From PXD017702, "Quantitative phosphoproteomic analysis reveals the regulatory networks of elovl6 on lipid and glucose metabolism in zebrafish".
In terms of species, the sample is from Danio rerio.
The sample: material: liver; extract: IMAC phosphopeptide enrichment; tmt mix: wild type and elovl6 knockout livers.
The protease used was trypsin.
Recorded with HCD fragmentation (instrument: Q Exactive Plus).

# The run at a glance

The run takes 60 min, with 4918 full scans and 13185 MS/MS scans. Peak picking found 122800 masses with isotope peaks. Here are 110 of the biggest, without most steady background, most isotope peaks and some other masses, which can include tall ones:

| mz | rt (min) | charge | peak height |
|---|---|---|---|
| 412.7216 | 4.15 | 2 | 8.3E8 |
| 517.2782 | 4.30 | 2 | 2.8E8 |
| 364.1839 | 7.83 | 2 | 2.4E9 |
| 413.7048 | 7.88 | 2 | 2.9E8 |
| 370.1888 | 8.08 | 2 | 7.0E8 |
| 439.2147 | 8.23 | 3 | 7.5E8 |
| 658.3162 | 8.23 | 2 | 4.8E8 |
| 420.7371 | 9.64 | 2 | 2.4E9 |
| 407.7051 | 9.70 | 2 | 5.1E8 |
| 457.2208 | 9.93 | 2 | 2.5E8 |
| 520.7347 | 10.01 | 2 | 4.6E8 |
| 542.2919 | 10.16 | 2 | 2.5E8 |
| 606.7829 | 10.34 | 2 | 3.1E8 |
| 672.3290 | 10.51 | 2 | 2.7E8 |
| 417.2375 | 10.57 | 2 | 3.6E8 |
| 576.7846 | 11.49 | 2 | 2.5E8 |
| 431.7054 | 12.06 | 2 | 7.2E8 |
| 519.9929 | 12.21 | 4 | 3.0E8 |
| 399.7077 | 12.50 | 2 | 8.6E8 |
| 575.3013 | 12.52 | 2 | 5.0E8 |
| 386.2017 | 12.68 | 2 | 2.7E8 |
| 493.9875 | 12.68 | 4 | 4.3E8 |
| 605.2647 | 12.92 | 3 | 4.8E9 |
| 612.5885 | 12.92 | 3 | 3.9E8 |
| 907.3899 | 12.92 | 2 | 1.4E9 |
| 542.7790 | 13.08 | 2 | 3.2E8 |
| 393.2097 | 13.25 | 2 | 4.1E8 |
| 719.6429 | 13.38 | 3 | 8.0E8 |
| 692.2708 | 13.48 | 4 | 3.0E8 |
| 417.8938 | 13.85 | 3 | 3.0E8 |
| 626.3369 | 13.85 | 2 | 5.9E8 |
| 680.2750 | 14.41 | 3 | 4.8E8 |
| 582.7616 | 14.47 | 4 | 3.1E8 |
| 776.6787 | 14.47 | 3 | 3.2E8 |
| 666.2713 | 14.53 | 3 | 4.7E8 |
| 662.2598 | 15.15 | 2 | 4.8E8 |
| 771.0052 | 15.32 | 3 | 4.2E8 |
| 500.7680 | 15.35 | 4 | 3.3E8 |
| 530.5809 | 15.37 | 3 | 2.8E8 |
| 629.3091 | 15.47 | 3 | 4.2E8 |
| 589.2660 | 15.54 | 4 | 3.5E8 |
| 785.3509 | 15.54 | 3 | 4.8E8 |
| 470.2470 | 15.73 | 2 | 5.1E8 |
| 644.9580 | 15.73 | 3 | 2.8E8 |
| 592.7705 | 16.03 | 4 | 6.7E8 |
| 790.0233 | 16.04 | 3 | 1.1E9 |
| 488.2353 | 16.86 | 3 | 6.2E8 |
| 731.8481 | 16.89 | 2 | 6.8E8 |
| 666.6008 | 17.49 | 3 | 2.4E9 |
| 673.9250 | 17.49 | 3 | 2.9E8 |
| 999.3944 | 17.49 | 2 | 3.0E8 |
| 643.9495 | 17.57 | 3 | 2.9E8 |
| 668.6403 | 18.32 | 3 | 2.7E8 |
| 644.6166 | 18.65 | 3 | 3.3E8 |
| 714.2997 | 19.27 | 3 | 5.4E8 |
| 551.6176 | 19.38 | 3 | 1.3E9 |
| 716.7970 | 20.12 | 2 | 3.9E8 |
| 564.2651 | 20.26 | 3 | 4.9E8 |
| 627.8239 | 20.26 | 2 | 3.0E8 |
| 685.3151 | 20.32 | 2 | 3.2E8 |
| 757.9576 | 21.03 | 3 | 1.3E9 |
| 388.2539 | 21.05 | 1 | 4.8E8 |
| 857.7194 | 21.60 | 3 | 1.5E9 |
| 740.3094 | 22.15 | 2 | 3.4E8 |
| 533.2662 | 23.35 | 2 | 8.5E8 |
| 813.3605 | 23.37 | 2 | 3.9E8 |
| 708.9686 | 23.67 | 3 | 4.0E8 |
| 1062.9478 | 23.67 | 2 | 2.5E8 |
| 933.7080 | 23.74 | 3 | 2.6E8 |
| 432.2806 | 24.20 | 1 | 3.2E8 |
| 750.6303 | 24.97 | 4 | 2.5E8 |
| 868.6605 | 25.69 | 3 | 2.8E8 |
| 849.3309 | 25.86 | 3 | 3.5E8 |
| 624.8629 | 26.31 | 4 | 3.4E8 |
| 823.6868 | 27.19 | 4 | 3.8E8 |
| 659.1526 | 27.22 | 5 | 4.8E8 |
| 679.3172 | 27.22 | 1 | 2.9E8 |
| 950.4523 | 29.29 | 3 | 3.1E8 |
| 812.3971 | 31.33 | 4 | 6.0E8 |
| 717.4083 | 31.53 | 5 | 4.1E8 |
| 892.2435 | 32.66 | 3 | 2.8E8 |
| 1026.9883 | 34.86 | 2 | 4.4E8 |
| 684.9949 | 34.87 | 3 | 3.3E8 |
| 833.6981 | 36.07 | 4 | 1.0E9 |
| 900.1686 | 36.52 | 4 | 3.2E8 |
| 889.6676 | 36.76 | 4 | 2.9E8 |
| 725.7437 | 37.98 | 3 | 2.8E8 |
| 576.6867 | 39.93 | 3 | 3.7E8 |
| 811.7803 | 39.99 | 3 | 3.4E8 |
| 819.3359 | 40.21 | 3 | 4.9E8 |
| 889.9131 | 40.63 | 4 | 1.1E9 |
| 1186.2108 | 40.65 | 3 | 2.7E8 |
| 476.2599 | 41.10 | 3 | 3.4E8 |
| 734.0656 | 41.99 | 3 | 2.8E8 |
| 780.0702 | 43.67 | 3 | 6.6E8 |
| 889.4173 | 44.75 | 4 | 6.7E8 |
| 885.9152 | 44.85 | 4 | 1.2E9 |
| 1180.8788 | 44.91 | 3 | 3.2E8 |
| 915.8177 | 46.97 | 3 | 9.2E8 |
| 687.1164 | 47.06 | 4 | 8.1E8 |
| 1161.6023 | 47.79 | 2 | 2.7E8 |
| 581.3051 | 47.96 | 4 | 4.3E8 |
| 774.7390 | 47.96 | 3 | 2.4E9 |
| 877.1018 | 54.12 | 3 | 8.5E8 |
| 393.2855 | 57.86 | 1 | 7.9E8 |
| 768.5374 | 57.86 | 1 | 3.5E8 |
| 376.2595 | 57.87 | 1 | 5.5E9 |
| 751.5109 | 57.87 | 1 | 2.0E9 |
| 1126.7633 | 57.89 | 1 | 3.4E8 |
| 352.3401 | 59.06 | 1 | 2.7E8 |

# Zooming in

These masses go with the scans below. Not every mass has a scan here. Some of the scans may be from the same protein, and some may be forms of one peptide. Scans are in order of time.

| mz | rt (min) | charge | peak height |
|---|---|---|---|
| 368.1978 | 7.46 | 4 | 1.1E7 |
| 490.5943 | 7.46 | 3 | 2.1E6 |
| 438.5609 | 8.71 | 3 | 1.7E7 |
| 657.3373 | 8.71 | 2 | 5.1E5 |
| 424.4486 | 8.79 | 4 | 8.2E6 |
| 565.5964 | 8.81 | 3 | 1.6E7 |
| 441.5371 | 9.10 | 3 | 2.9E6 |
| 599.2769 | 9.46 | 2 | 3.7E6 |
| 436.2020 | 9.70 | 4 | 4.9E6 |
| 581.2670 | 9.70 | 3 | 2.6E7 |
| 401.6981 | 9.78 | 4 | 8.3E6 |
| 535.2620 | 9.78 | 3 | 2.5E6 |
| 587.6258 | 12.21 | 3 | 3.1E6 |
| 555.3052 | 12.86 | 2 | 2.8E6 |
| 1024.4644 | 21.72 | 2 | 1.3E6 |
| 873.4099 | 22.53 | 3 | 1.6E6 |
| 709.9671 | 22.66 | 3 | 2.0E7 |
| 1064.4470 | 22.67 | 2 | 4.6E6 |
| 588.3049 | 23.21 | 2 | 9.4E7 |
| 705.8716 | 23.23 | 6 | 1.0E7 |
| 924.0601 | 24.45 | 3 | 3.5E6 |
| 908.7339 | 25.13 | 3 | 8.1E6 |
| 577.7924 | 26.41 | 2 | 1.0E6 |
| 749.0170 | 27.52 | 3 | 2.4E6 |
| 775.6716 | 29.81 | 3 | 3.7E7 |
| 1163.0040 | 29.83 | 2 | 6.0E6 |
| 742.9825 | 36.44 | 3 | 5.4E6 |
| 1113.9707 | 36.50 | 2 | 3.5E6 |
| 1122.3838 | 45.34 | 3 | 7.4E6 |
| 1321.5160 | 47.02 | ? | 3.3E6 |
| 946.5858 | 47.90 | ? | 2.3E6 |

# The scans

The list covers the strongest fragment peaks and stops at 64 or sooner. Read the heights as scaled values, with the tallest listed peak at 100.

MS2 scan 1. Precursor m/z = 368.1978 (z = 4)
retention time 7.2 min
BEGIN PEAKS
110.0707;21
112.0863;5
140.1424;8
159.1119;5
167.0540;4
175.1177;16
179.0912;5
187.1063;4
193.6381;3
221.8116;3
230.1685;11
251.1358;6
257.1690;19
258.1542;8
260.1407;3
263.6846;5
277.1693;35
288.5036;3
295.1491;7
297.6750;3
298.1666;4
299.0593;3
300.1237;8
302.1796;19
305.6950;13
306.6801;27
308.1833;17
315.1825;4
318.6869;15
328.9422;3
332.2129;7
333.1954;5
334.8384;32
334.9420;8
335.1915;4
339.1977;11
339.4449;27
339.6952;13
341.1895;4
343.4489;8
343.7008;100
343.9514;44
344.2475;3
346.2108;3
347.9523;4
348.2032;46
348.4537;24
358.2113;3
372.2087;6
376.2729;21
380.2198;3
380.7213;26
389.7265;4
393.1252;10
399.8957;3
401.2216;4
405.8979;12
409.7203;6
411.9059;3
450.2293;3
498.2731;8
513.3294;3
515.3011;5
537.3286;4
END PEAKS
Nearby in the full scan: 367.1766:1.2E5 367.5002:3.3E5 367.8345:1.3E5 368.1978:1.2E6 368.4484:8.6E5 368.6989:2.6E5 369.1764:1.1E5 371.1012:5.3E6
First choice: (+229.16)-RPAHS(+79.97)PPSRR 99%
Protein: Serine/arginine repetitive matrix protein 2 isoform X1 (srrm2, A0A8M9PZ27)
Fragment ions: 175.1177 y1, 515.3011 y4, 258.1542 y4²⁺, 306.6801 y5²⁺, 193.6381 b1²⁺, 346.2108 b4²⁺, 401.2216 y3-NH3, 498.2731 y4-NH3, 297.6750 y5-H2O²⁺, 298.1666 y5-NH3²⁺, 341.1895 y6-H3PO4²⁺, 409.7203 y7-H3PO4²⁺, 537.3286 b3-NH3, 380.7213 b5-H3PO4²⁺, 343.7008 precursor-H3PO4⁴⁺, 110.0707 Imm-H, 112.0863 Imm-R-NH3, 230.1685 cleaved tag, 343.9514 precursor-H3PO4⁴⁺ M+1

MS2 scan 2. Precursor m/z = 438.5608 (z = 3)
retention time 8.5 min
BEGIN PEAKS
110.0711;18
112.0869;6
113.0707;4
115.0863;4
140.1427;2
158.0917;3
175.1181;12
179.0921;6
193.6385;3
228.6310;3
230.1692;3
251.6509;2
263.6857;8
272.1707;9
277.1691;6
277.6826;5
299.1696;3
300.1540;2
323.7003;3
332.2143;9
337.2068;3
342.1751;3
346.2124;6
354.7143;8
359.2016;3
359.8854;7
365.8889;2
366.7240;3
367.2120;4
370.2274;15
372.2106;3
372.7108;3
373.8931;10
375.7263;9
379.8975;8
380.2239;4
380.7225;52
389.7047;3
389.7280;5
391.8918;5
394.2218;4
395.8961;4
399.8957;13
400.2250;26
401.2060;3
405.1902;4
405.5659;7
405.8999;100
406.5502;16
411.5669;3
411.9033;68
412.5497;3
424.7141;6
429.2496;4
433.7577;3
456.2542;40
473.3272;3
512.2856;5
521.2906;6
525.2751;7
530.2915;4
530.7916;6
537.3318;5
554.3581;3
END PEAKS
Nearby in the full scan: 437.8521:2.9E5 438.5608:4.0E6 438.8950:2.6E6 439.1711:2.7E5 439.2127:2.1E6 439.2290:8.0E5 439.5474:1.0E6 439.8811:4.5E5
Relative to scan 1, the neutral mass is about 156.10 Da lighter. Shared peaks include that scan's b1²⁺, b4²⁺ and y1. Shifted by that mass, divided by the ion's charge: that scan's y4 to 359.2016 (y3 here), y5²⁺ to 228.6310 (y4²⁺ here).
First choice: (+229.16)-RPAHS(+79.97)PPSR 99%
Protein: Serine/arginine repetitive matrix protein 2 isoform X1 (srrm2, A0A8M9PZ27)
Fragment ions: 175.1181 y1, 359.2016 y3, 456.2542 y4, 228.6310 y4²⁺, 193.6385 b1²⁺, 554.3581 b3, 277.6826 b3²⁺, 346.2124 b4²⁺, 158.0917 y1-NH3, 342.1751 y3-NH3, 525.2751 y5-H3PO4, 537.3318 b3-NH3, 337.2068 b4-H2O²⁺, 380.7225 b5-H3PO4²⁺, 429.2496 b6-H3PO4²⁺, 521.2906 b8-H3PO4²⁺, 405.8999 precursor-H3PO4³⁺, 110.0711 Imm-H, 112.0869 Imm-R-NH3, 230.1692 cleaved tag

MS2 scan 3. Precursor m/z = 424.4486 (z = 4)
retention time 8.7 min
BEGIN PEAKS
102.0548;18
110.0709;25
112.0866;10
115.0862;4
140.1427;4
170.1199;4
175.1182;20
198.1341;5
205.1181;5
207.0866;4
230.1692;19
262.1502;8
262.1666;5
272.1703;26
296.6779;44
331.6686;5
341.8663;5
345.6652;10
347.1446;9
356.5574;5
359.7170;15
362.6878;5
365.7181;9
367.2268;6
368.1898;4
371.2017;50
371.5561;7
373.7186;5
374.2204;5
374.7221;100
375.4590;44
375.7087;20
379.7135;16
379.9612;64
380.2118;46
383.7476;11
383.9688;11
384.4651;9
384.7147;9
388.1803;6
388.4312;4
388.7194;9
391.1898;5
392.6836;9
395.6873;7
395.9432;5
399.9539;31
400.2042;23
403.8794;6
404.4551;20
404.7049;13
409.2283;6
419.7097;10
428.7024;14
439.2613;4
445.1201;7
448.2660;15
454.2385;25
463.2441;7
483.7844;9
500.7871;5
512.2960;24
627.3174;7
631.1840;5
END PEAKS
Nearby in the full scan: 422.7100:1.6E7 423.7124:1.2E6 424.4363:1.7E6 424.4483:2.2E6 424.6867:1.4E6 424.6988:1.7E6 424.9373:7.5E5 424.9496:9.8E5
First choice: (+229.16)-HRS(+79.97)PS(+79.97)PPRESR 80%
Protein: Serine/arginine repetitive matrix protein 2 isoform X1 (srrm2, A0A8M9PZ27), if the peptide is right
Fragment ions: 175.1182 y1, 262.1502 y2, 391.1898 y3, 371.2017 y6²⁺, 367.2268 b1, 262.1666 b2²⁺, 345.6652 b3²⁺, 627.3174 y5-NH3, 362.6878 y6-NH3²⁺, 454.2385 y8-H3PO4²⁺, 296.6779 b3-H3PO4²⁺, 428.7024 b5-H3PO4²⁺, 399.9539 precursor-H3PO4⁴⁺, 102.0548 Imm-E, 110.0709 Imm-H, 112.0866 Imm-R-NH3, 230.1692 cleaved tag, 400.2042 precursor-H3PO4⁴⁺ M+1

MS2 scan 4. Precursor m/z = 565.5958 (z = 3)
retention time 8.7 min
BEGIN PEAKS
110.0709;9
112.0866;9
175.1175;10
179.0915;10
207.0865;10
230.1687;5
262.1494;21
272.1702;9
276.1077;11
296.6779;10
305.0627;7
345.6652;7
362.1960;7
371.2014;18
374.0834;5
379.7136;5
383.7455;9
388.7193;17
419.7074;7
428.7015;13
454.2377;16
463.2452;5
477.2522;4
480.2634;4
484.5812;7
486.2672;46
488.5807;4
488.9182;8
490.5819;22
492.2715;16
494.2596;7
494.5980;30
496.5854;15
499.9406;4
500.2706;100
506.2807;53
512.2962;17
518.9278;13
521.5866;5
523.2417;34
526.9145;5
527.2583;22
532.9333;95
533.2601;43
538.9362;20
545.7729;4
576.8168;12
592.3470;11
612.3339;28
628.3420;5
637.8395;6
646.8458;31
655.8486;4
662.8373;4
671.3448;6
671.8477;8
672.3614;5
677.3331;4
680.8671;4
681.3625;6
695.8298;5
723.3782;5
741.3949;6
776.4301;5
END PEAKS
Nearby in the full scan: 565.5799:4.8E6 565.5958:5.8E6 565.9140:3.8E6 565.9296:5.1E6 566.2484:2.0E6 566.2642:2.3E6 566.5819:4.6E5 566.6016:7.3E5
First choice: (+229.16)-HRS(+79.97)PS(+79.97)PPRESR 40%
Protein: Serine/arginine repetitive matrix protein 2 isoform X1 (srrm2, A0A8M9PZ27), if the peptide is right
Fragment ions: 175.1175 y1, 262.1494 y2, 741.3949 y6, 371.2014 y6²⁺, 345.6652 b3²⁺, 723.3782 y6-H2O, 362.1960 y6-H2O²⁺, 454.2377 y8-H3PO4²⁺, 592.3470 b3-H3PO4, 296.6779 b3-H3PO4²⁺, 428.7015 b5-H3PO4²⁺, 532.9333 precursor-H3PO4³⁺, 110.0709 Imm-H, 112.0866 Imm-R-NH3, 230.1687 cleaved tag

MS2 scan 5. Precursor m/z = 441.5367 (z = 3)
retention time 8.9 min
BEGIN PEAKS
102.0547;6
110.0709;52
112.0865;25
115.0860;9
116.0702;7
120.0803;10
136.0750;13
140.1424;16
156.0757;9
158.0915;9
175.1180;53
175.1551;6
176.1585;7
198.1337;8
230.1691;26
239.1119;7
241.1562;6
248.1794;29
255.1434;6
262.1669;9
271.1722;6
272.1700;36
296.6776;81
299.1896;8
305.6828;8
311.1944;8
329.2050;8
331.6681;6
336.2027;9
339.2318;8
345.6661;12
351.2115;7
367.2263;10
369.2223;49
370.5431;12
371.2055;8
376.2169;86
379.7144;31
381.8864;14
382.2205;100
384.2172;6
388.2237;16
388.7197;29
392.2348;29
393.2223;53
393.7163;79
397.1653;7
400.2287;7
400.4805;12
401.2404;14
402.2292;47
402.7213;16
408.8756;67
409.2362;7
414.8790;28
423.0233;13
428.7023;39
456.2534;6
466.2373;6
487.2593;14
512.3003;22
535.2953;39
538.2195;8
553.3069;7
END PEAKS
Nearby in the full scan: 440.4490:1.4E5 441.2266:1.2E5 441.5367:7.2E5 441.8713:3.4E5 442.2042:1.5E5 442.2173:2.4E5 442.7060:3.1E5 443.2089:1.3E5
First choice: (+229.16)-HRS(+79.97)PS(+79.97)PPR 70%
Protein: Serine/arginine repetitive matrix protein 2 isoform X1 (srrm2, A0A8M9PZ27), if the peptide is right
Fragment ions: 175.1180 y1, 272.1700 y2, 369.2223 y3, 367.2263 b1, 262.1669 b2²⁺, 345.6661 b3²⁺, 158.0915 y1-NH3, 255.1434 y2-NH3, 351.2115 y3-H2O, 535.2953 y5-H3PO4, 296.6776 b3-H3PO4²⁺, 428.7023 b5-H3PO4²⁺, 339.2318 a1, 408.8756 precursor-H3PO4³⁺, 110.0709 Imm-H, 112.0865 Imm-R-NH3, 230.1691 cleaved tag

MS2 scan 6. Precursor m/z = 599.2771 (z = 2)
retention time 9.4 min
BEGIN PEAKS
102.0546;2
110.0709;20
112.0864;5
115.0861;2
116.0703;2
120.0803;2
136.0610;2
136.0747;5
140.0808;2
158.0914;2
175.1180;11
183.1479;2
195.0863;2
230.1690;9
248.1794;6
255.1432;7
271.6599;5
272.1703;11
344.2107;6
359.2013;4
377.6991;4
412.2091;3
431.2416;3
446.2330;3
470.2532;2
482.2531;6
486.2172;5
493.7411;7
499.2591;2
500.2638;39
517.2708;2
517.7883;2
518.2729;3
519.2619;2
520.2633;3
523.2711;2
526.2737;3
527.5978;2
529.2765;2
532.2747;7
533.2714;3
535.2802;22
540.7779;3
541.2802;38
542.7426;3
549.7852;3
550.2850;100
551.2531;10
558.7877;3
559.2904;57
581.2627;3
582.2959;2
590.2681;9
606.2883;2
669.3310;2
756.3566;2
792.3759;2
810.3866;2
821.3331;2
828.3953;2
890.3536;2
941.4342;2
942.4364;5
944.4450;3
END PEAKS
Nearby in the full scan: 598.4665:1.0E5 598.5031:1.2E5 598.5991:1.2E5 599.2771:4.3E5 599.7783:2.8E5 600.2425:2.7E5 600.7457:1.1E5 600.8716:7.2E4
First choice: (+229.16)-NSS(+79.97)PGSSPR 90%; alternatively (+229.16)-NSSPGS(+79.97)SPR 10%
Protein: Ubiquitin carboxyl-terminal hydrolase 32 (usp32, A0AB32T950)
Fragment ions for the first candidate: 175.1180 y1, 272.1703 y2, 359.2013 y3, 446.2330 y4, 344.2107 b1, 431.2416 b2, 158.0914 y1-NH3, 255.1432 y2-NH3, 582.2959 y6-H2O, 669.3310 y7-H3PO4, 756.3566 y8-H3PO4, 500.2638 b3-H3PO4, 821.3331 b6-H2O, 828.3953 b7-H3PO4, 550.2850 precursor-H3PO4²⁺, 590.2681 precursor-H2O²⁺, 112.0864 Imm-R-NH3, 230.1690 cleaved tag

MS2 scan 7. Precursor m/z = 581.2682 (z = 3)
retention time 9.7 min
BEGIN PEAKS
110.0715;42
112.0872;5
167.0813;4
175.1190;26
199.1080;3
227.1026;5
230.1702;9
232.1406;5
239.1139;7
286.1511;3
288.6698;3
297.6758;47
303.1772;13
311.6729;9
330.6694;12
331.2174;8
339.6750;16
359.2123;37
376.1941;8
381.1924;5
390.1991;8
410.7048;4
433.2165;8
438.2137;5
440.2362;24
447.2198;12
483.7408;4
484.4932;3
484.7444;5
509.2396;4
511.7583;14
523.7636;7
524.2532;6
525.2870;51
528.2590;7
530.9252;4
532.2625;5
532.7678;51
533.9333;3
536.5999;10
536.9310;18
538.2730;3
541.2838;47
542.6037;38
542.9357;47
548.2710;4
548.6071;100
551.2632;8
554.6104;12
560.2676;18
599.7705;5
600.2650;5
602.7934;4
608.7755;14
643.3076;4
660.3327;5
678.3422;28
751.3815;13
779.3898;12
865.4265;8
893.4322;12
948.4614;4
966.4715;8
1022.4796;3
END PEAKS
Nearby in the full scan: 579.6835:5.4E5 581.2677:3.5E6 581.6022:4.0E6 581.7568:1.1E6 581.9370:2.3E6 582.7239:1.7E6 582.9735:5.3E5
First choice: (+229.16)-EPS(+79.97)PENTHTHQR 99%
Protein: Bromodomain and PHD finger containing, 1 (brpf1, Q803M2)
Fragment ions: 175.1190 y1, 303.1772 y2, 440.2362 y3, 541.2838 y4, 678.3422 y5, 339.6750 y5²⁺, 779.3898 y6, 390.1991 y6²⁺, 893.4322 y7, 447.2198 y7²⁺, 1022.4796 y8, 560.2676 y9²⁺, 359.2123 b1, 286.1511 y2-NH3, 524.2532 y4-NH3, 660.3327 y5-H2O, 330.6694 y5-H2O²⁺, 381.1924 y6-H2O²⁺, 438.2137 y7-H2O²⁺, 551.2632 y9-H2O²⁺, 643.3076 y11-H3PO4²⁺, 525.2870 b3-H3PO4, 751.3815 b5-H3PO4, 865.4265 b6-H3PO4, 966.4715 b7-H3PO4, 602.7934 b9-H3PO4²⁺, 331.2174 a1, 548.6071 precursor-H3PO4³⁺, 199.1080 int. PE-CO, 227.1026 int. PE, 239.1139 int. TH, 110.0715 Imm-H, 112.0872 Imm-R-NH3, 230.1702 cleaved tag

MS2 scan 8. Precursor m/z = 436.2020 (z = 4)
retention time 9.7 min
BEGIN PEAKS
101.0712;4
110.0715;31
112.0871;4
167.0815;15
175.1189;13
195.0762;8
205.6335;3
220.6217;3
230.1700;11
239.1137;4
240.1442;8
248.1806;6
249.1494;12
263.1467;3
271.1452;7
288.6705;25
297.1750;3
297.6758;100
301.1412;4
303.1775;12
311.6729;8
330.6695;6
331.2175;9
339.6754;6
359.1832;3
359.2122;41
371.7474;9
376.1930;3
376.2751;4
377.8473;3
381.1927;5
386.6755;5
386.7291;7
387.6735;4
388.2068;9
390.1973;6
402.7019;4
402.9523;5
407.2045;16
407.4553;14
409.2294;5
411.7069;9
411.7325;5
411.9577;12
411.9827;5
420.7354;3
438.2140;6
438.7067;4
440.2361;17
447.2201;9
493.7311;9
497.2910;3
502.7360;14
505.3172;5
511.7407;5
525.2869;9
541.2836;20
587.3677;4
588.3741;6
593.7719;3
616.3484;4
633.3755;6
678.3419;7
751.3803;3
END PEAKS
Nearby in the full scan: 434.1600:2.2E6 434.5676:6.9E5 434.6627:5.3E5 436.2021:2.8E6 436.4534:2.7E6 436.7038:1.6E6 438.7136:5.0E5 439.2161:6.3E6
Same neutral mass as scan 7, at another charge and at about the same time. Shared peaks include scan 7's y1, y2, y3, y4, y5, y5²⁺, y6²⁺ and y7²⁺.
First choice: (+229.16)-EPS(+79.97)PENTHTHQR 99%
Protein: Bromodomain and PHD finger containing, 1 (brpf1, Q803M2)
Fragment ions: 175.1189 y1, 303.1775 y2, 440.2361 y3, 220.6217 y3²⁺, 541.2836 y4, 271.1452 y4²⁺, 678.3419 y5, 339.6754 y5²⁺, 390.1973 y6²⁺, 447.2201 y7²⁺, 511.7407 y8²⁺, 359.2122 b1, 330.6695 y5-H2O²⁺, 381.1927 y6-H2O²⁺, 438.2140 y7-H2O²⁺, 438.7067 y7-NH3²⁺, 502.7360 y8-H2O²⁺, 525.2869 b3-H3PO4, 751.3803 b5-H3PO4, 331.2175 a1, 411.7069 precursor-H3PO4⁴⁺, 101.0712 Imm-Q, 110.0715 Imm-H, 112.0871 Imm-R-NH3, 230.1700 cleaved tag, 411.9577 precursor-H3PO4⁴⁺ M+1

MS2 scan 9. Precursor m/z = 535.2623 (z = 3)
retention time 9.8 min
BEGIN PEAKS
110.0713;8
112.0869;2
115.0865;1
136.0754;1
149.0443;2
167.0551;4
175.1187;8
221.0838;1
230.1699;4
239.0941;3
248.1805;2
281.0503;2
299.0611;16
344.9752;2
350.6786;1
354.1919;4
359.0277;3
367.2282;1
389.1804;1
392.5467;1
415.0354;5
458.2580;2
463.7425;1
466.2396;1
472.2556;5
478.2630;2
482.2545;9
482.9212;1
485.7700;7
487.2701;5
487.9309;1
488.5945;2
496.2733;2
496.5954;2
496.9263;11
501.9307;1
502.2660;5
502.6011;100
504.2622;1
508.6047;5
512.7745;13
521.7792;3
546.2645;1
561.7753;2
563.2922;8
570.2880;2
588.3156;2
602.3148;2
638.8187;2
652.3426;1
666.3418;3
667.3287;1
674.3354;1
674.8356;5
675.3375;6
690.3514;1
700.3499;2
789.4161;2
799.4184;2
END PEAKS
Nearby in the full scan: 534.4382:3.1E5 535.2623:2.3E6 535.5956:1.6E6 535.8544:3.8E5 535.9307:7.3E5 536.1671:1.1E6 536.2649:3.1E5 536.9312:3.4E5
First choice: (+229.16)-HDS(+79.97)RVHPYQR 99%
Protein: Protein quaking-A (qkia, Q6P0D0)
Fragment ions: 175.1187 y1, 466.2396 y3, 563.2922 y4, 700.3499 y5, 350.6786 y5²⁺, 799.4184 y6, 478.2630 y7²⁺, 367.2282 b1, 482.2545 b2, 546.2645 y4-NH3, 512.7745 y8-H3PO4²⁺, 570.2880 y9-H3PO4²⁺, 354.1919 b4-H3PO4²⁺, 472.2556 b6-H3PO4²⁺, 602.3148 b8-H3PO4²⁺, 666.3418 b9-H3PO4²⁺, 502.6011 precursor-H3PO4³⁺, 389.1804 int. PYQ, 110.0713 Imm-H, 112.0869 Imm-R-NH3, 136.0754 Imm-Y, 230.1699 cleaved tag

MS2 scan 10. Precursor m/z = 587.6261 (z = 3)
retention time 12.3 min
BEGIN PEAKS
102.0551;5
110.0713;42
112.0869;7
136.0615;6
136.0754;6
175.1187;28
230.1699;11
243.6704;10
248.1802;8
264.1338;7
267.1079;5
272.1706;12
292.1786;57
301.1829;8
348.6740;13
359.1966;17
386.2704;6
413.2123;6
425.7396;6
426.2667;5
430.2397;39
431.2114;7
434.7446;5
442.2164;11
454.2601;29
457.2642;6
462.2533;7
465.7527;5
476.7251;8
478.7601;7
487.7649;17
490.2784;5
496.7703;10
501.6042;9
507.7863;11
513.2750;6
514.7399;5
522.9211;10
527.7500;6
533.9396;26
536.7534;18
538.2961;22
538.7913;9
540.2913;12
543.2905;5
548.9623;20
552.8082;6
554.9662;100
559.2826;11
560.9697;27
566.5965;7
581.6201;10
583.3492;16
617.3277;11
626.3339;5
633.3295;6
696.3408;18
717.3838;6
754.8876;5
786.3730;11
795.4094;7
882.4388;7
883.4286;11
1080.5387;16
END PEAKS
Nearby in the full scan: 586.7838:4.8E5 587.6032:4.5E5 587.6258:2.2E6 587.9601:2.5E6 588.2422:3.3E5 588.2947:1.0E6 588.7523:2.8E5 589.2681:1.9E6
First choice: (+229.16)-RQS(+79.97)PTSVHEPSAR 99%
Protein: Serine/arginine repetitive matrix protein 2 isoform X1 (srrm2, A0A8M9PZ27)
Fragment ions: 175.1187 y1, 430.2397 y4, 559.2826 y5, 696.3408 y6, 348.6740 y6²⁺, 795.4094 y7, 882.4388 y8, 1080.5387 y10, 386.2704 b1, 413.2123 y4-NH3, 583.3492 b3-H3PO4, 292.1786 b3-H3PO4²⁺, 431.2114 b5-H2O²⁺, 434.7446 b6-H3PO4²⁺, 552.8082 b8-H3PO4²⁺, 617.3277 b9-H3PO4²⁺, 554.9662 precursor-H3PO4³⁺, 581.6201 precursor-H2O³⁺, 267.1079 int. HE, 102.0551 Imm-E, 110.0713 Imm-H, 112.0869 Imm-R-NH3, 230.1699 cleaved tag

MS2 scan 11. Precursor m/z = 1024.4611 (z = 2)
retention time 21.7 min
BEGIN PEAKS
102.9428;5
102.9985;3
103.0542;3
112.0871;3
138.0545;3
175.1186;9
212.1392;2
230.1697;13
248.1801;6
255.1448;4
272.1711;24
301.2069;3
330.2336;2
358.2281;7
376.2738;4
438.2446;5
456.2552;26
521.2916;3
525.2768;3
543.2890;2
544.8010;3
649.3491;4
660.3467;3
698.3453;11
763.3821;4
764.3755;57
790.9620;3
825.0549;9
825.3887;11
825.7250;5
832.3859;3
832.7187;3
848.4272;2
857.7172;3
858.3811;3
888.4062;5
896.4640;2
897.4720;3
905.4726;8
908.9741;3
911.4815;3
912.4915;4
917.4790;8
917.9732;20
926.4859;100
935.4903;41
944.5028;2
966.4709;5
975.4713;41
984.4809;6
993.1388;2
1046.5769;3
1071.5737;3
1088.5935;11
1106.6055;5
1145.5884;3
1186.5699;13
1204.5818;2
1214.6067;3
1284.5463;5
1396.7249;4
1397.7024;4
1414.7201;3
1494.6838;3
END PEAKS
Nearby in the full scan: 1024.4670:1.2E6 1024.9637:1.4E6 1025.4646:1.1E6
First choice: (+229.16)-QYQDPQRS(+79.97)LS(+79.97)PSPR 80%; alternatively (+229.16)-QYQDPQRS(+79.97)LSPS(+79.97)PR 15%
Protein: Serine/arginine repetitive matrix protein 2 isoform X1 (srrm2, A0A8M9PZ27)
Fragment ions for the first candidate: 175.1186 y1, 272.1711 y2, 456.2552 y4, 1284.5463 y10, 358.2281 b1, 521.2916 b2, 649.3491 b3, 764.3755 b4, 1145.5884 b7, 255.1448 y2-NH3, 438.2446 y4-H2O, 525.2768 y5-H3PO4, 1186.5699 y10-H3PO4, 1214.6067 b8-H3PO4, 1494.6838 b10-H3PO4, 330.2336 a1, 975.4713 precursor-H3PO4²⁺, 112.0871 Imm-R-NH3, 230.1697 cleaved tag

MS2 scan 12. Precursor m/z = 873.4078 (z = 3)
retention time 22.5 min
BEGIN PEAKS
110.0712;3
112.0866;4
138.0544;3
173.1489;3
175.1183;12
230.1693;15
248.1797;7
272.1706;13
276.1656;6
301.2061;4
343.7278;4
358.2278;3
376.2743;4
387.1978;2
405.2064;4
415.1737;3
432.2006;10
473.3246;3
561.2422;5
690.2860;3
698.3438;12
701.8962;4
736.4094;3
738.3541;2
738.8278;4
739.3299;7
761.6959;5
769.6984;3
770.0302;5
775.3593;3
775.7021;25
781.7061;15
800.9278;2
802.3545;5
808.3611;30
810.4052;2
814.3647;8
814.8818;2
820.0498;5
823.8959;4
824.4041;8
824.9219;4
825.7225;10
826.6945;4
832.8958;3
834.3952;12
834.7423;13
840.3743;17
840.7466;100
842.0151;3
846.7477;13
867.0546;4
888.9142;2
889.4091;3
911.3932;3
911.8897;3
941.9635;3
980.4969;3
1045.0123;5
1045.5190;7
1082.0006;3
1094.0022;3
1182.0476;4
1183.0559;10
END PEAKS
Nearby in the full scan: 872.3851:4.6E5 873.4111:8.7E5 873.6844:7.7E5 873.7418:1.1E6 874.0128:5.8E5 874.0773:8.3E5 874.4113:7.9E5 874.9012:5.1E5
First choice: (+229.16)-QTEEQTVK(+229.16)S(+79.97)ETEEEPC(+57.02)R 95%
Protein: Uncharacterized protein gb:ai877918 (gb:ai877918, A0AC58ID87)
Fragment ions: 175.1183 y1, 432.2006 y3, 561.2422 y4, 690.2860 y5, 358.2278 b1, 701.8962 b8²⁺, 1094.0022 b14²⁺, 415.1737 y3-NH3, 738.3541 y10-H3PO4²⁺, 1082.0006 y16-H3PO4²⁺, 736.4094 b9-H3PO4²⁺, 800.9278 b10-H3PO4²⁺, 980.4969 b13-H3PO4²⁺, 1045.0123 b14-H3PO4²⁺, 840.7466 precursor-H3PO4³⁺, 112.0866 Imm-R-NH3, 230.1693 cleaved tag, 1045.5190 b14-H3PO4²⁺ M+1

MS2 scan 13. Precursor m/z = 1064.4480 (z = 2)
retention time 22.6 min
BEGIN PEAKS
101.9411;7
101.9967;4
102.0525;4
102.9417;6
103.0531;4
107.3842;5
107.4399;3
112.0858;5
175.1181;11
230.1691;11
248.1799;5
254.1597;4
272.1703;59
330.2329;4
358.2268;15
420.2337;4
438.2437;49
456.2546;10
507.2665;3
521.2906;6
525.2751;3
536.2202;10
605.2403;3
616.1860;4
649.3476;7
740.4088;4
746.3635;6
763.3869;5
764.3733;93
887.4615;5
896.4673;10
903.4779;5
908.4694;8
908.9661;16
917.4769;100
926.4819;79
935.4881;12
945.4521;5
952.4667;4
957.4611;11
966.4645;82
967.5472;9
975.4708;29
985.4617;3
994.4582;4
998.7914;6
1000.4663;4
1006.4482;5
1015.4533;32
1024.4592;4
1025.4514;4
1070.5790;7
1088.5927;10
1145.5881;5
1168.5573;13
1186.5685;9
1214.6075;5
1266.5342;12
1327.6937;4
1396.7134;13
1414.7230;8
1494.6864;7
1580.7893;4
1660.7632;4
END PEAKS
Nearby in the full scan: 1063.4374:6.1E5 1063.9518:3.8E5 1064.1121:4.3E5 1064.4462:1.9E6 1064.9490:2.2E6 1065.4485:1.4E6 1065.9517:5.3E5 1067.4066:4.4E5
First choice: (+229.16)-QYQDPQRS(+79.97)LS(+79.97)PS(+79.97)PR 98%
Protein: Serine/arginine repetitive matrix protein 2 isoform X1 (srrm2, A0A8M9PZ27)
Fragment ions: 175.1181 y1, 272.1703 y2, 536.2202 y4, 358.2268 b1, 521.2906 b2, 649.3476 b3, 764.3733 b4, 1145.5881 b7, 254.1597 y2-H2O, 438.2437 y4-H3PO4, 605.2403 y5-H3PO4, 1266.5342 y10-H3PO4, 746.3635 b4-H2O, 1214.6075 b8-H3PO4, 1327.6937 b9-H3PO4, 1494.6864 b10-H3PO4, 330.2329 a1, 1015.4533 precursor-H3PO4²⁺, 112.0858 Imm-R-NH3, 230.1691 cleaved tag

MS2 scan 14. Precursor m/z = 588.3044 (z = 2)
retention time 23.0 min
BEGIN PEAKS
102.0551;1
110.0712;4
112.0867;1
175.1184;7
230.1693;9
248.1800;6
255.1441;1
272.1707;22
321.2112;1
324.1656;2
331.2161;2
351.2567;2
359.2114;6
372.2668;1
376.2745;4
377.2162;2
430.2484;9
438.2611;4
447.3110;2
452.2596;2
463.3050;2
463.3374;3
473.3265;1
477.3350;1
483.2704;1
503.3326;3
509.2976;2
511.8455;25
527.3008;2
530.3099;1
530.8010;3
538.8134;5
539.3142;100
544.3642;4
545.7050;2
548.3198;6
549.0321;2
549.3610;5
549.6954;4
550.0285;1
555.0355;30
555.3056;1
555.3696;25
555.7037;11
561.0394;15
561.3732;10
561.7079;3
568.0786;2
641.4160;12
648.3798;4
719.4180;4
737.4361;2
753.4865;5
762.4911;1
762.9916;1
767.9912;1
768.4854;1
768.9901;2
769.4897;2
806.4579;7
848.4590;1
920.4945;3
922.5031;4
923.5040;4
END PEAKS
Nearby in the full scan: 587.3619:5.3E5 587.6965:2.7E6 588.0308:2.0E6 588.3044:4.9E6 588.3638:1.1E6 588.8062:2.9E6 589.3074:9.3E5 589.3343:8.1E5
First choice: (+229.16)-EAPPLS(+79.97)PR 85%
Protein: Serine/arginine repetitive matrix protein 2 isoform X1 (srrm2, A0A8M9PZ27)
Fragment ions: 175.1184 y1, 272.1707 y2, 359.2114 b1, 430.2484 b2, 527.3008 b3, 737.4361 b5, 255.1441 y2-NH3, 648.3798 y6-H3PO4, 806.4579 b6-H3PO4, 331.2161 a1, 539.3142 precursor-H3PO4²⁺, 102.0551 Imm-E, 112.0867 Imm-R-NH3, 230.1693 cleaved tag

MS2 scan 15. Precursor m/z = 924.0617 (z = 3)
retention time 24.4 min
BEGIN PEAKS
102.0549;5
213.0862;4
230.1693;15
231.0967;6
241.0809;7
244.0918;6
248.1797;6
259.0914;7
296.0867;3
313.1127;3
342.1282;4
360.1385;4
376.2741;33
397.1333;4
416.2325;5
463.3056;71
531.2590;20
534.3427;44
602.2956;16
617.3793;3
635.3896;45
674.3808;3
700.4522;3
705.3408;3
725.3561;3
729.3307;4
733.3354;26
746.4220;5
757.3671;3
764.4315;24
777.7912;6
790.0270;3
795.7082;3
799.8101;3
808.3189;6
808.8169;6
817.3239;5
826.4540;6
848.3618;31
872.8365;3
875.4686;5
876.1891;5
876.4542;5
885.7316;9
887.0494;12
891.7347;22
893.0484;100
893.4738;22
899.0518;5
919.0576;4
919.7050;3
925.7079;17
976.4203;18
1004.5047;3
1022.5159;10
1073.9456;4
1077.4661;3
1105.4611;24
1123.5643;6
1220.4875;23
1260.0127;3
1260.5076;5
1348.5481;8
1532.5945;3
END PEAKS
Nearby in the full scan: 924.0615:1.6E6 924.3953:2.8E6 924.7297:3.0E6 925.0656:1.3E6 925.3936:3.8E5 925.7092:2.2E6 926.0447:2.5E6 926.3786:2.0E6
First choice: (+229.16)-GEDAM(+15.99)DQEDQS(+79.97)DTEEETASK(+229.16) at M+1 85%
Protein: Large subunit GTPase 1 homolog (lsg1, Q6NY89)
Fragment ions: 376.2741 y1, 463.3056 y2, 534.3427 y3, 635.3896 y4, 764.4315 y5, 893.4738 y6, 1022.5159 y7, 1123.5643 y8, 416.2325 b2, 531.2590 b3, 602.2956 b4, 617.3793 y4-H2O, 746.4220 y5-H2O, 875.4686 y6-H2O, 876.4542 y6-NH3, 1004.5047 y7-H2O, 213.0862 int. TE-H2O, 231.0967 int. TE, 241.0809 int. EE-H2O, 244.0918 int. DQ, 259.0914 int. EE, 342.1282 int. TEE-H2O, 360.1385 int. TEE, 102.0549 Imm-E, 230.1693 cleaved tag

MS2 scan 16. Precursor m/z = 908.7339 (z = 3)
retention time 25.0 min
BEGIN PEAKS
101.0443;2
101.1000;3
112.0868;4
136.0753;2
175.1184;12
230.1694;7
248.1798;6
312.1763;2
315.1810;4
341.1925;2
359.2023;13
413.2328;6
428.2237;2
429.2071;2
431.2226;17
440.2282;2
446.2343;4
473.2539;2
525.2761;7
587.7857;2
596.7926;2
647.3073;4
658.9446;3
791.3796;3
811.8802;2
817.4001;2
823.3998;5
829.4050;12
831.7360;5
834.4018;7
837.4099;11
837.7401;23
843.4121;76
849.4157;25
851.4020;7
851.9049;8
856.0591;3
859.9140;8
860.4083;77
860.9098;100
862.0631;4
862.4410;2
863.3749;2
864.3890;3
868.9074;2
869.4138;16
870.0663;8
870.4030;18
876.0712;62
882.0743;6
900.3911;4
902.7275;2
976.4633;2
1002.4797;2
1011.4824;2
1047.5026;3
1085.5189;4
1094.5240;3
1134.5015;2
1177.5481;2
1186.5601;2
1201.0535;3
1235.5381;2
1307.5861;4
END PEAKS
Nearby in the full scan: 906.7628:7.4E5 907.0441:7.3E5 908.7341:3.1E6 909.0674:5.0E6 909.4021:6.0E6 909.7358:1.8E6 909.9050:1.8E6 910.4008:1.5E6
First choice: (+229.16)-GGERYS(+79.97)PSELEQESSRPS(+79.97)PSR 35%; alternatively (+229.16)-GGERYS(+79.97)PSELEQESS(+79.97)RPSPSR 30%; alternatively (+229.16)-GGERYS(+79.97)PSELEQES(+79.97)SRPSPSR 20%
Protein: Serine/arginine repetitive matrix protein 2 isoform X1 (srrm2, A0A8M9PZ27)
Fragment ions for the first candidate: 175.1184 y1, 359.2023 y3, 473.2539 b3, 315.1810 b4²⁺, 341.1925 y3-H2O, 428.2237 y4-H3PO4, 525.2761 y5-H3PO4, 834.4018 y15-H3PO4²⁺, 431.2226 b6-H3PO4²⁺, 587.7857 b9-H3PO4²⁺, 837.4099 b13-H3PO4²⁺, 1002.4797 b16-H3PO4²⁺, 1134.5015 b18-H3PO4²⁺, 876.0712 precursor-H3PO4³⁺, 902.7275 precursor-H2O³⁺, 112.0868 Imm-R-NH3, 136.0753 Imm-Y, 230.1694 cleaved tag

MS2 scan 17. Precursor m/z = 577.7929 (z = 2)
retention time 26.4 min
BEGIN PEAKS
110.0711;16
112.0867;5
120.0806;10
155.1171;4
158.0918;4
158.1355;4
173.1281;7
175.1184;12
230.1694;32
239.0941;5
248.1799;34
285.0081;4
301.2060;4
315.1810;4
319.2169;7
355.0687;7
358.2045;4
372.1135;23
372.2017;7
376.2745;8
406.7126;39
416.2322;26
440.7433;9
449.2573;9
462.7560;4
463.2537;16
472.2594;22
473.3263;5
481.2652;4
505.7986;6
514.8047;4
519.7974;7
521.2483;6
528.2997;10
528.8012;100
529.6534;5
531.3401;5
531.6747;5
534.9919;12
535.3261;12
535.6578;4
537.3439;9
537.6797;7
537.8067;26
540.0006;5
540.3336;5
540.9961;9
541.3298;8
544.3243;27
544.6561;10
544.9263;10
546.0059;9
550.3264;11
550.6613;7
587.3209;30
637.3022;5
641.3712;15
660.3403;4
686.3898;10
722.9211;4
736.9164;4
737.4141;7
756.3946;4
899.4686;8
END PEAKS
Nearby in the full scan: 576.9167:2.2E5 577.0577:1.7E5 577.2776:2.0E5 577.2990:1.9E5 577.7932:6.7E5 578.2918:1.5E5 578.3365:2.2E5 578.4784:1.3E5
First choice: none found

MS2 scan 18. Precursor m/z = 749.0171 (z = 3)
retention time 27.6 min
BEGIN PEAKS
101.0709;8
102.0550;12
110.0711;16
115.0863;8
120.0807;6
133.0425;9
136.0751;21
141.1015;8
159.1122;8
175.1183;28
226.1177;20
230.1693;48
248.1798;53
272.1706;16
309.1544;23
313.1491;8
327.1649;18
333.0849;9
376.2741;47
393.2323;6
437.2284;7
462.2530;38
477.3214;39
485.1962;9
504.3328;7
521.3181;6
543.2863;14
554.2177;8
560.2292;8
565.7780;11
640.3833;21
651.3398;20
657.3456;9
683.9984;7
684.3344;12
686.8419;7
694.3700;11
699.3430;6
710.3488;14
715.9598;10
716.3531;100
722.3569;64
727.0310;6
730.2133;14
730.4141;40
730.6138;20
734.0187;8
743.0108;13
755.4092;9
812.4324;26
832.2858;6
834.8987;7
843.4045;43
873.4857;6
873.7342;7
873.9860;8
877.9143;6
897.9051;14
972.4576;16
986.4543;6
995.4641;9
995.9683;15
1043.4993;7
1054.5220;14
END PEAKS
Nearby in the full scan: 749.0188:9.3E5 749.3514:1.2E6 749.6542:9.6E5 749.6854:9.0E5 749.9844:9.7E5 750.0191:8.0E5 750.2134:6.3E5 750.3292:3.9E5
First choice: (+229.16)-YS(+79.97)PSELEQESSRPSPSR 98%
Protein: Serine/arginine repetitive matrix protein 2 isoform X1 (srrm2, A0A8M9PZ27)
Fragment ions: 175.1183 y1, 543.2863 y5, 437.2284 y8²⁺, 565.7780 y10²⁺, 686.8419 y12²⁺, 843.4045 y15²⁺, 393.2323 b1, 560.2292 b2, 834.8987 y15-NH3²⁺, 877.9143 y16-H3PO4²⁺, 462.2530 b2-H3PO4, 716.3531 precursor-H3PO4³⁺, 743.0108 precursor-H2O³⁺, 101.0709 Imm-Q, 102.0550 Imm-E, 136.0751 Imm-Y, 230.1693 cleaved tag

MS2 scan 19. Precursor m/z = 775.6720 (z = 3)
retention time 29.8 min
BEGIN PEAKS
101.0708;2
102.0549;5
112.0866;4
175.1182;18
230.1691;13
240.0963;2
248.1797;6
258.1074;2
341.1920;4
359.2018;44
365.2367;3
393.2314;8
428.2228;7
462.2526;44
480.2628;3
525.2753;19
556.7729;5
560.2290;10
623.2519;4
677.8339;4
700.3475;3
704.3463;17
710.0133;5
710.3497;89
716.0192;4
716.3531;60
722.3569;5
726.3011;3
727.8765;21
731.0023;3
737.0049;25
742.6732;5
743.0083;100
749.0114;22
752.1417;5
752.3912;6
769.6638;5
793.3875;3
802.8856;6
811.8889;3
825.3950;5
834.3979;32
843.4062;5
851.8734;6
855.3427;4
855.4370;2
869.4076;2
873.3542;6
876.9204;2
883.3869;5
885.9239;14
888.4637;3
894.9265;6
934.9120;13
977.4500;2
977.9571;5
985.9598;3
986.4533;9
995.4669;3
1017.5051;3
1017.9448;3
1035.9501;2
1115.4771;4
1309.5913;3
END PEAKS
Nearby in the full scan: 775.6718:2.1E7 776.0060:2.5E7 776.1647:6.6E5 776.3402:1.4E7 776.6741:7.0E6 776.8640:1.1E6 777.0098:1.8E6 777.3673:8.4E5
Relative to scan 18, this peptide measures about 79.96 Da heavier. Shared peaks include scan 18's b1, b2 and y1. Moved by the same mass, divided by the ion's charge: that scan's y5 to 623.2519, y15²⁺ to 883.3869.
First choice: (+229.16)-YS(+79.97)PSELEQESSRPS(+79.97)PSR 95%
Protein: Serine/arginine repetitive matrix protein 2 isoform X1 (srrm2, A0A8M9PZ27)
Fragment ions: 175.1182 y1, 359.2018 y3, 623.2519 y5, 883.3869 y15²⁺, 393.2314 b1, 560.2290 b2, 873.3542 b5, 1115.4771 b7, 851.8734 b12²⁺, 341.1920 y3-H2O, 428.2228 y4-H3PO4, 525.2753 y5-H3PO4, 855.4370 y8-H3PO4, 556.7729 y10-H3PO4²⁺, 677.8339 y12-H3PO4²⁺, 834.3979 y15-H3PO4²⁺, 462.2526 b2-H3PO4, 726.3011 b4-H2O, 855.3427 b5-H2O, 888.4637 b6-H3PO4, 1017.5051 b7-H3PO4, 802.8856 b12-H3PO4²⁺, 934.9120 b14-H3PO4²⁺, 365.2367 a1, 743.0083 precursor-H3PO4³⁺, 769.6638 precursor-H2O³⁺, 240.0963 int. EQ-H2O, 258.1074 int. EQ, 101.0708 Imm-Q, 102.0549 Imm-E, 112.0866 Imm-R-NH3, 230.1691 cleaved tag

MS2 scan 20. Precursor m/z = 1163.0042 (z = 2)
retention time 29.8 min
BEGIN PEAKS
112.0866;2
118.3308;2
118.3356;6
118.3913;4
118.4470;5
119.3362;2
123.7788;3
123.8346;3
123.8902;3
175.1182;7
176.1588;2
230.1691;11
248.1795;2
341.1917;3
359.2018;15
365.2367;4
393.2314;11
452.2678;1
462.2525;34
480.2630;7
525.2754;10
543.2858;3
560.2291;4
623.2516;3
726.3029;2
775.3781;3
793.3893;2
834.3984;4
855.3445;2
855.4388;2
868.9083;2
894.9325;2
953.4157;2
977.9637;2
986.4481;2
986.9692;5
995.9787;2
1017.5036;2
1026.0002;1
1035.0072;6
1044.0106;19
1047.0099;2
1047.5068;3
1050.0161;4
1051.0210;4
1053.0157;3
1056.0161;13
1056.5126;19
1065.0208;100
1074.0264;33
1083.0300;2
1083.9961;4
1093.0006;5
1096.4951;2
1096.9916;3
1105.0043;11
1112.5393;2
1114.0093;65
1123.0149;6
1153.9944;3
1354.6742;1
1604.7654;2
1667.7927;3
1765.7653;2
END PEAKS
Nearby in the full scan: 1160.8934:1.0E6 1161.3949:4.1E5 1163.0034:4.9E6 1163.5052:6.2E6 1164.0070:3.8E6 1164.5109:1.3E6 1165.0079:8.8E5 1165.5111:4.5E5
The same neutral mass as scan 19, at another charge and at about the same time. Recurring here: scan 19's b1, b2, y1, y3 and y5.
First choice: (+229.16)-YS(+79.97)PSELEQESSRPS(+79.97)PSR 80%; alternatively (+229.16)-YS(+79.97)PSELEQESSRPSPS(+79.97)R 15%
Protein: Serine/arginine repetitive matrix protein 2 isoform X1 (srrm2, A0A8M9PZ27)
Fragment ions for the first candidate: 175.1182 y1, 359.2018 y3, 623.2516 y5, 953.4157 y8, 1765.7653 y15, 393.2314 b1, 560.2291 b2, 341.1917 y3-H2O, 525.2754 y5-H3PO4, 855.4388 y8-H3PO4, 1112.5393 y10-H3PO4, 1354.6742 y12-H3PO4, 1667.7927 y15-H3PO4, 834.3984 y15-H3PO4²⁺, 462.2525 b2-H3PO4, 726.3029 b4-H2O, 775.3781 b5-H3PO4, 855.3445 b5-H2O, 1017.5036 b7-H3PO4, 1604.7654 b12-H3PO4, 365.2367 a1, 1114.0093 precursor-H3PO4²⁺, 1153.9944 precursor-H2O²⁺, 112.0866 Imm-R-NH3, 230.1691 cleaved tag

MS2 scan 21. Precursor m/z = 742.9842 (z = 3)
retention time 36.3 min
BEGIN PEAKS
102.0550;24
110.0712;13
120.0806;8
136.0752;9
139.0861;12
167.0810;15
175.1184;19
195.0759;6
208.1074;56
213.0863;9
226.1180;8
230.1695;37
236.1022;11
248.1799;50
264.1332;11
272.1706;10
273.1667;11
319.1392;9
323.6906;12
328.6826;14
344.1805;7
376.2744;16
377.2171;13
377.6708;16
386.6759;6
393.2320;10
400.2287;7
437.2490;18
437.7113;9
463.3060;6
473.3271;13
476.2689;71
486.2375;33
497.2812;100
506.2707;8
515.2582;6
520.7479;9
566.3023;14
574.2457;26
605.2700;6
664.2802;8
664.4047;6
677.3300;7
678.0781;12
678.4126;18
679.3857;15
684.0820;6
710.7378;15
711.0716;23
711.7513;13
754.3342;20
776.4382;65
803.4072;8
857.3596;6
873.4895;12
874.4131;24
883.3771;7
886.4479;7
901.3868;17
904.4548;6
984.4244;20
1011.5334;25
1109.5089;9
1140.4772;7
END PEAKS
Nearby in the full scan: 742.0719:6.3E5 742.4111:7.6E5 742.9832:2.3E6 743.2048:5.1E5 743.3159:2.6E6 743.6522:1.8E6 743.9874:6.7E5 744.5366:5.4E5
First choice: (+229.16)-YT(+79.97)PTETSS(+79.97)PPLS(+79.97)PPQR 95%
Protein: Serine/arginine repetitive matrix protein 2 isoform X1 (srrm2, A0A8M9PZ27)
Fragment ions: 175.1184 y1, 400.2287 y3, 497.2812 y4, 664.2802 y5, 874.4131 y7, 437.7113 y7²⁺, 486.2375 y8²⁺, 393.2320 b1, 574.2457 b2, 901.3868 b5, 566.3023 y5-H3PO4, 679.3857 y6-H3PO4, 776.4382 y7-H3PO4, 873.4895 y8-H3PO4, 437.2490 y8-H3PO4²⁺, 520.7479 y9-H3PO4²⁺, 476.2689 b2-H3PO4, 754.3342 b4-H2O, 803.4072 b5-H3PO4, 883.3771 b5-H2O, 904.4548 b6-H3PO4, 984.4244 b6-H2O, 226.1180 int. PQ, 102.0550 Imm-E, 136.0752 Imm-Y, 230.1695 cleaved tag

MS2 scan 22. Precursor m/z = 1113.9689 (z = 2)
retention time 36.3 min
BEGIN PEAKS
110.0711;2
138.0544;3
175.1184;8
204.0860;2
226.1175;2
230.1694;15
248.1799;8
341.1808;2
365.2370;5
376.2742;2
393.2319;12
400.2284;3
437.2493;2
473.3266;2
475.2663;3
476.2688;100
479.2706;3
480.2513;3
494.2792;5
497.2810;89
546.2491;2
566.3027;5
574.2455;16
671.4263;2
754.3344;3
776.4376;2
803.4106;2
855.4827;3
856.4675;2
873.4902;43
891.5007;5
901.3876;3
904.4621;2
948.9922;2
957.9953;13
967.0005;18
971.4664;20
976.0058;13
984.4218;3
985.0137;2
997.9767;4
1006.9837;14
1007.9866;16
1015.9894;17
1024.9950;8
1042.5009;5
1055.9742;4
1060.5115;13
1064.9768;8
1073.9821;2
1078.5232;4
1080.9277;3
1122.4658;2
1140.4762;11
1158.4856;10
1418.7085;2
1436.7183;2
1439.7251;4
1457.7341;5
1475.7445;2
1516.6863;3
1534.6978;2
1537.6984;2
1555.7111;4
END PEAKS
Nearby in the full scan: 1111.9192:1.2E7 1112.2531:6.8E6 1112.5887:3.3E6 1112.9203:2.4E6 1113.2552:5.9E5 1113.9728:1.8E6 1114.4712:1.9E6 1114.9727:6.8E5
The same neutral mass as scan 21, in a different charge state and at about the same time. Shared peaks include that scan's b1, b2, b5, y1, y3 and y4.
First choice: (+229.16)-YT(+79.97)PTETSS(+79.97)PPLS(+79.97)PPQR 95%
Protein: Serine/arginine repetitive matrix protein 2 isoform X1 (srrm2, A0A8M9PZ27)
Fragment ions: 175.1184 y1, 400.2284 y3, 497.2810 y4, 971.4664 y8, 393.2319 b1, 574.2455 b2, 901.3876 b5, 479.2706 y4-H2O, 480.2513 y4-NH3, 566.3027 y5-H3PO4, 776.4376 y7-H3PO4, 873.4902 y8-H3PO4, 437.2493 y8-H3PO4²⁺, 1555.7111 y14-H3PO4, 476.2688 b2-H3PO4, 754.3344 b4-H2O, 803.4106 b5-H3PO4, 904.4621 b6-H3PO4, 984.4218 b6-H2O, 1158.4856 b8-H3PO4, 365.2370 a1, 546.2491 a2, 1064.9768 precursor-H3PO4²⁺, 226.1175 int. PQ, 230.1694 cleaved tag

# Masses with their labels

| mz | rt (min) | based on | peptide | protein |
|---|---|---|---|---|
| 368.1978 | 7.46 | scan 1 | (+229.16)-RPAHS(+79.97)PPSRR | srrm2 |
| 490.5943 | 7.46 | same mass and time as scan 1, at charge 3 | (+229.16)-RPAHS(+79.97)PPSRR | srrm2 |
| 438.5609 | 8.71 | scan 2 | (+229.16)-RPAHS(+79.97)PPSR | srrm2 |
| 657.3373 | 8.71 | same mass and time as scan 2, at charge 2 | (+229.16)-RPAHS(+79.97)PPSR | srrm2 |
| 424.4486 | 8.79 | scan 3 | (+229.16)-HRS(+79.97)PS(+79.97)PPRESR (uncertain) | srrm2, if the peptide is right |
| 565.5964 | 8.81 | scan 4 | (+229.16)-HRS(+79.97)PS(+79.97)PPRESR (only a guess) | srrm2, if the peptide is right |
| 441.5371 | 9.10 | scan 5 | (+229.16)-HRS(+79.97)PS(+79.97)PPR (uncertain) | srrm2, if the peptide is right |
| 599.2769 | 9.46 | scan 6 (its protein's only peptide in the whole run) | (+229.16)-NSS(+79.97)PGSSPR (site uncertain) | usp32 (rests on one peptide) |
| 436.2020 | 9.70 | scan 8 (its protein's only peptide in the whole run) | (+229.16)-EPS(+79.97)PENTHTHQR | brpf1 (rests on one peptide) |
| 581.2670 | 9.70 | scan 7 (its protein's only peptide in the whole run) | (+229.16)-EPS(+79.97)PENTHTHQR | brpf1 (rests on one peptide) |
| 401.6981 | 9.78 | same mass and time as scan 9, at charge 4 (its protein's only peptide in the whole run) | (+229.16)-HDS(+79.97)RVHPYQR | qkia (rests on one peptide) |
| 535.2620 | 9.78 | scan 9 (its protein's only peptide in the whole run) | (+229.16)-HDS(+79.97)RVHPYQR | qkia (rests on one peptide) |
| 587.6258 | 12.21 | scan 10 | (+229.16)-RQS(+79.97)PTSVHEPSAR | srrm2 |
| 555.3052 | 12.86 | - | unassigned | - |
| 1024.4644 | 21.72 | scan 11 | (+229.16)-QYQDPQRS(+79.97)LS(+79.97)PSPR (site uncertain) | srrm2 |
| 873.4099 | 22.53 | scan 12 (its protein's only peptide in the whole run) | (+229.16)-QTEEQTVK(+229.16)S(+79.97)ETEEEPC(+57.02)R | Uncharacterized protein gb:ai877918 (A0AC58ID87) (rests on one peptide) |
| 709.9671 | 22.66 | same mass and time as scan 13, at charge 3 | (+229.16)-QYQDPQRS(+79.97)LS(+79.97)PS(+79.97)PR | srrm2 |
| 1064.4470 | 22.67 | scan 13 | (+229.16)-QYQDPQRS(+79.97)LS(+79.97)PS(+79.97)PR | srrm2 |
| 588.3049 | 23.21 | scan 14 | (+229.16)-EAPPLS(+79.97)PR | srrm2 |
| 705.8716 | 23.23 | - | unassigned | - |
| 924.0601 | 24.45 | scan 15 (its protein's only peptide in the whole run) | (+229.16)-GEDAM(+15.99)DQEDQS(+79.97)DTEEETASK(+229.16) at M+1 | lsg1 (rests on one peptide) |
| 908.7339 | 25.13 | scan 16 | (+229.16)-GGERYS(+79.97)PSELEQESSRPS(+79.97)PSR (site uncertain) | srrm2 |
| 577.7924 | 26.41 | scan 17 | unassigned | - |
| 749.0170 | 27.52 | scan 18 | (+229.16)-YS(+79.97)PSELEQESSRPSPSR | srrm2 |
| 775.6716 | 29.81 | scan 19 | (+229.16)-YS(+79.97)PSELEQESSRPS(+79.97)PSR | srrm2 |
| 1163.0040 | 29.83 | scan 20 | (+229.16)-YS(+79.97)PSELEQESSRPS(+79.97)PSR (site uncertain) | srrm2 |
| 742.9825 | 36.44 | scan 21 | (+229.16)-YT(+79.97)PTETSS(+79.97)PPLS(+79.97)PPQR | srrm2 |
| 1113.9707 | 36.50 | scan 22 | (+229.16)-YT(+79.97)PTETSS(+79.97)PPLS(+79.97)PPQR | srrm2 |
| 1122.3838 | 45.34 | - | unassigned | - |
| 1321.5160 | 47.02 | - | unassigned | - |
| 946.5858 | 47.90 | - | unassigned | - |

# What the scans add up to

- Scans 1, 2, 10, 11, 13, 14, 16, 18, 19, 20, 21 and 22: 8 peptides of Serine/arginine repetitive matrix protein 2 isoform X1 (srrm2, A0A8M9PZ27). These scans cover residues 793-808, 834-854, 865-872, 898-911, 1125-1137 and 1255-1264 of its 1281 residues. Scans 3, 4 and 5 may belong here too.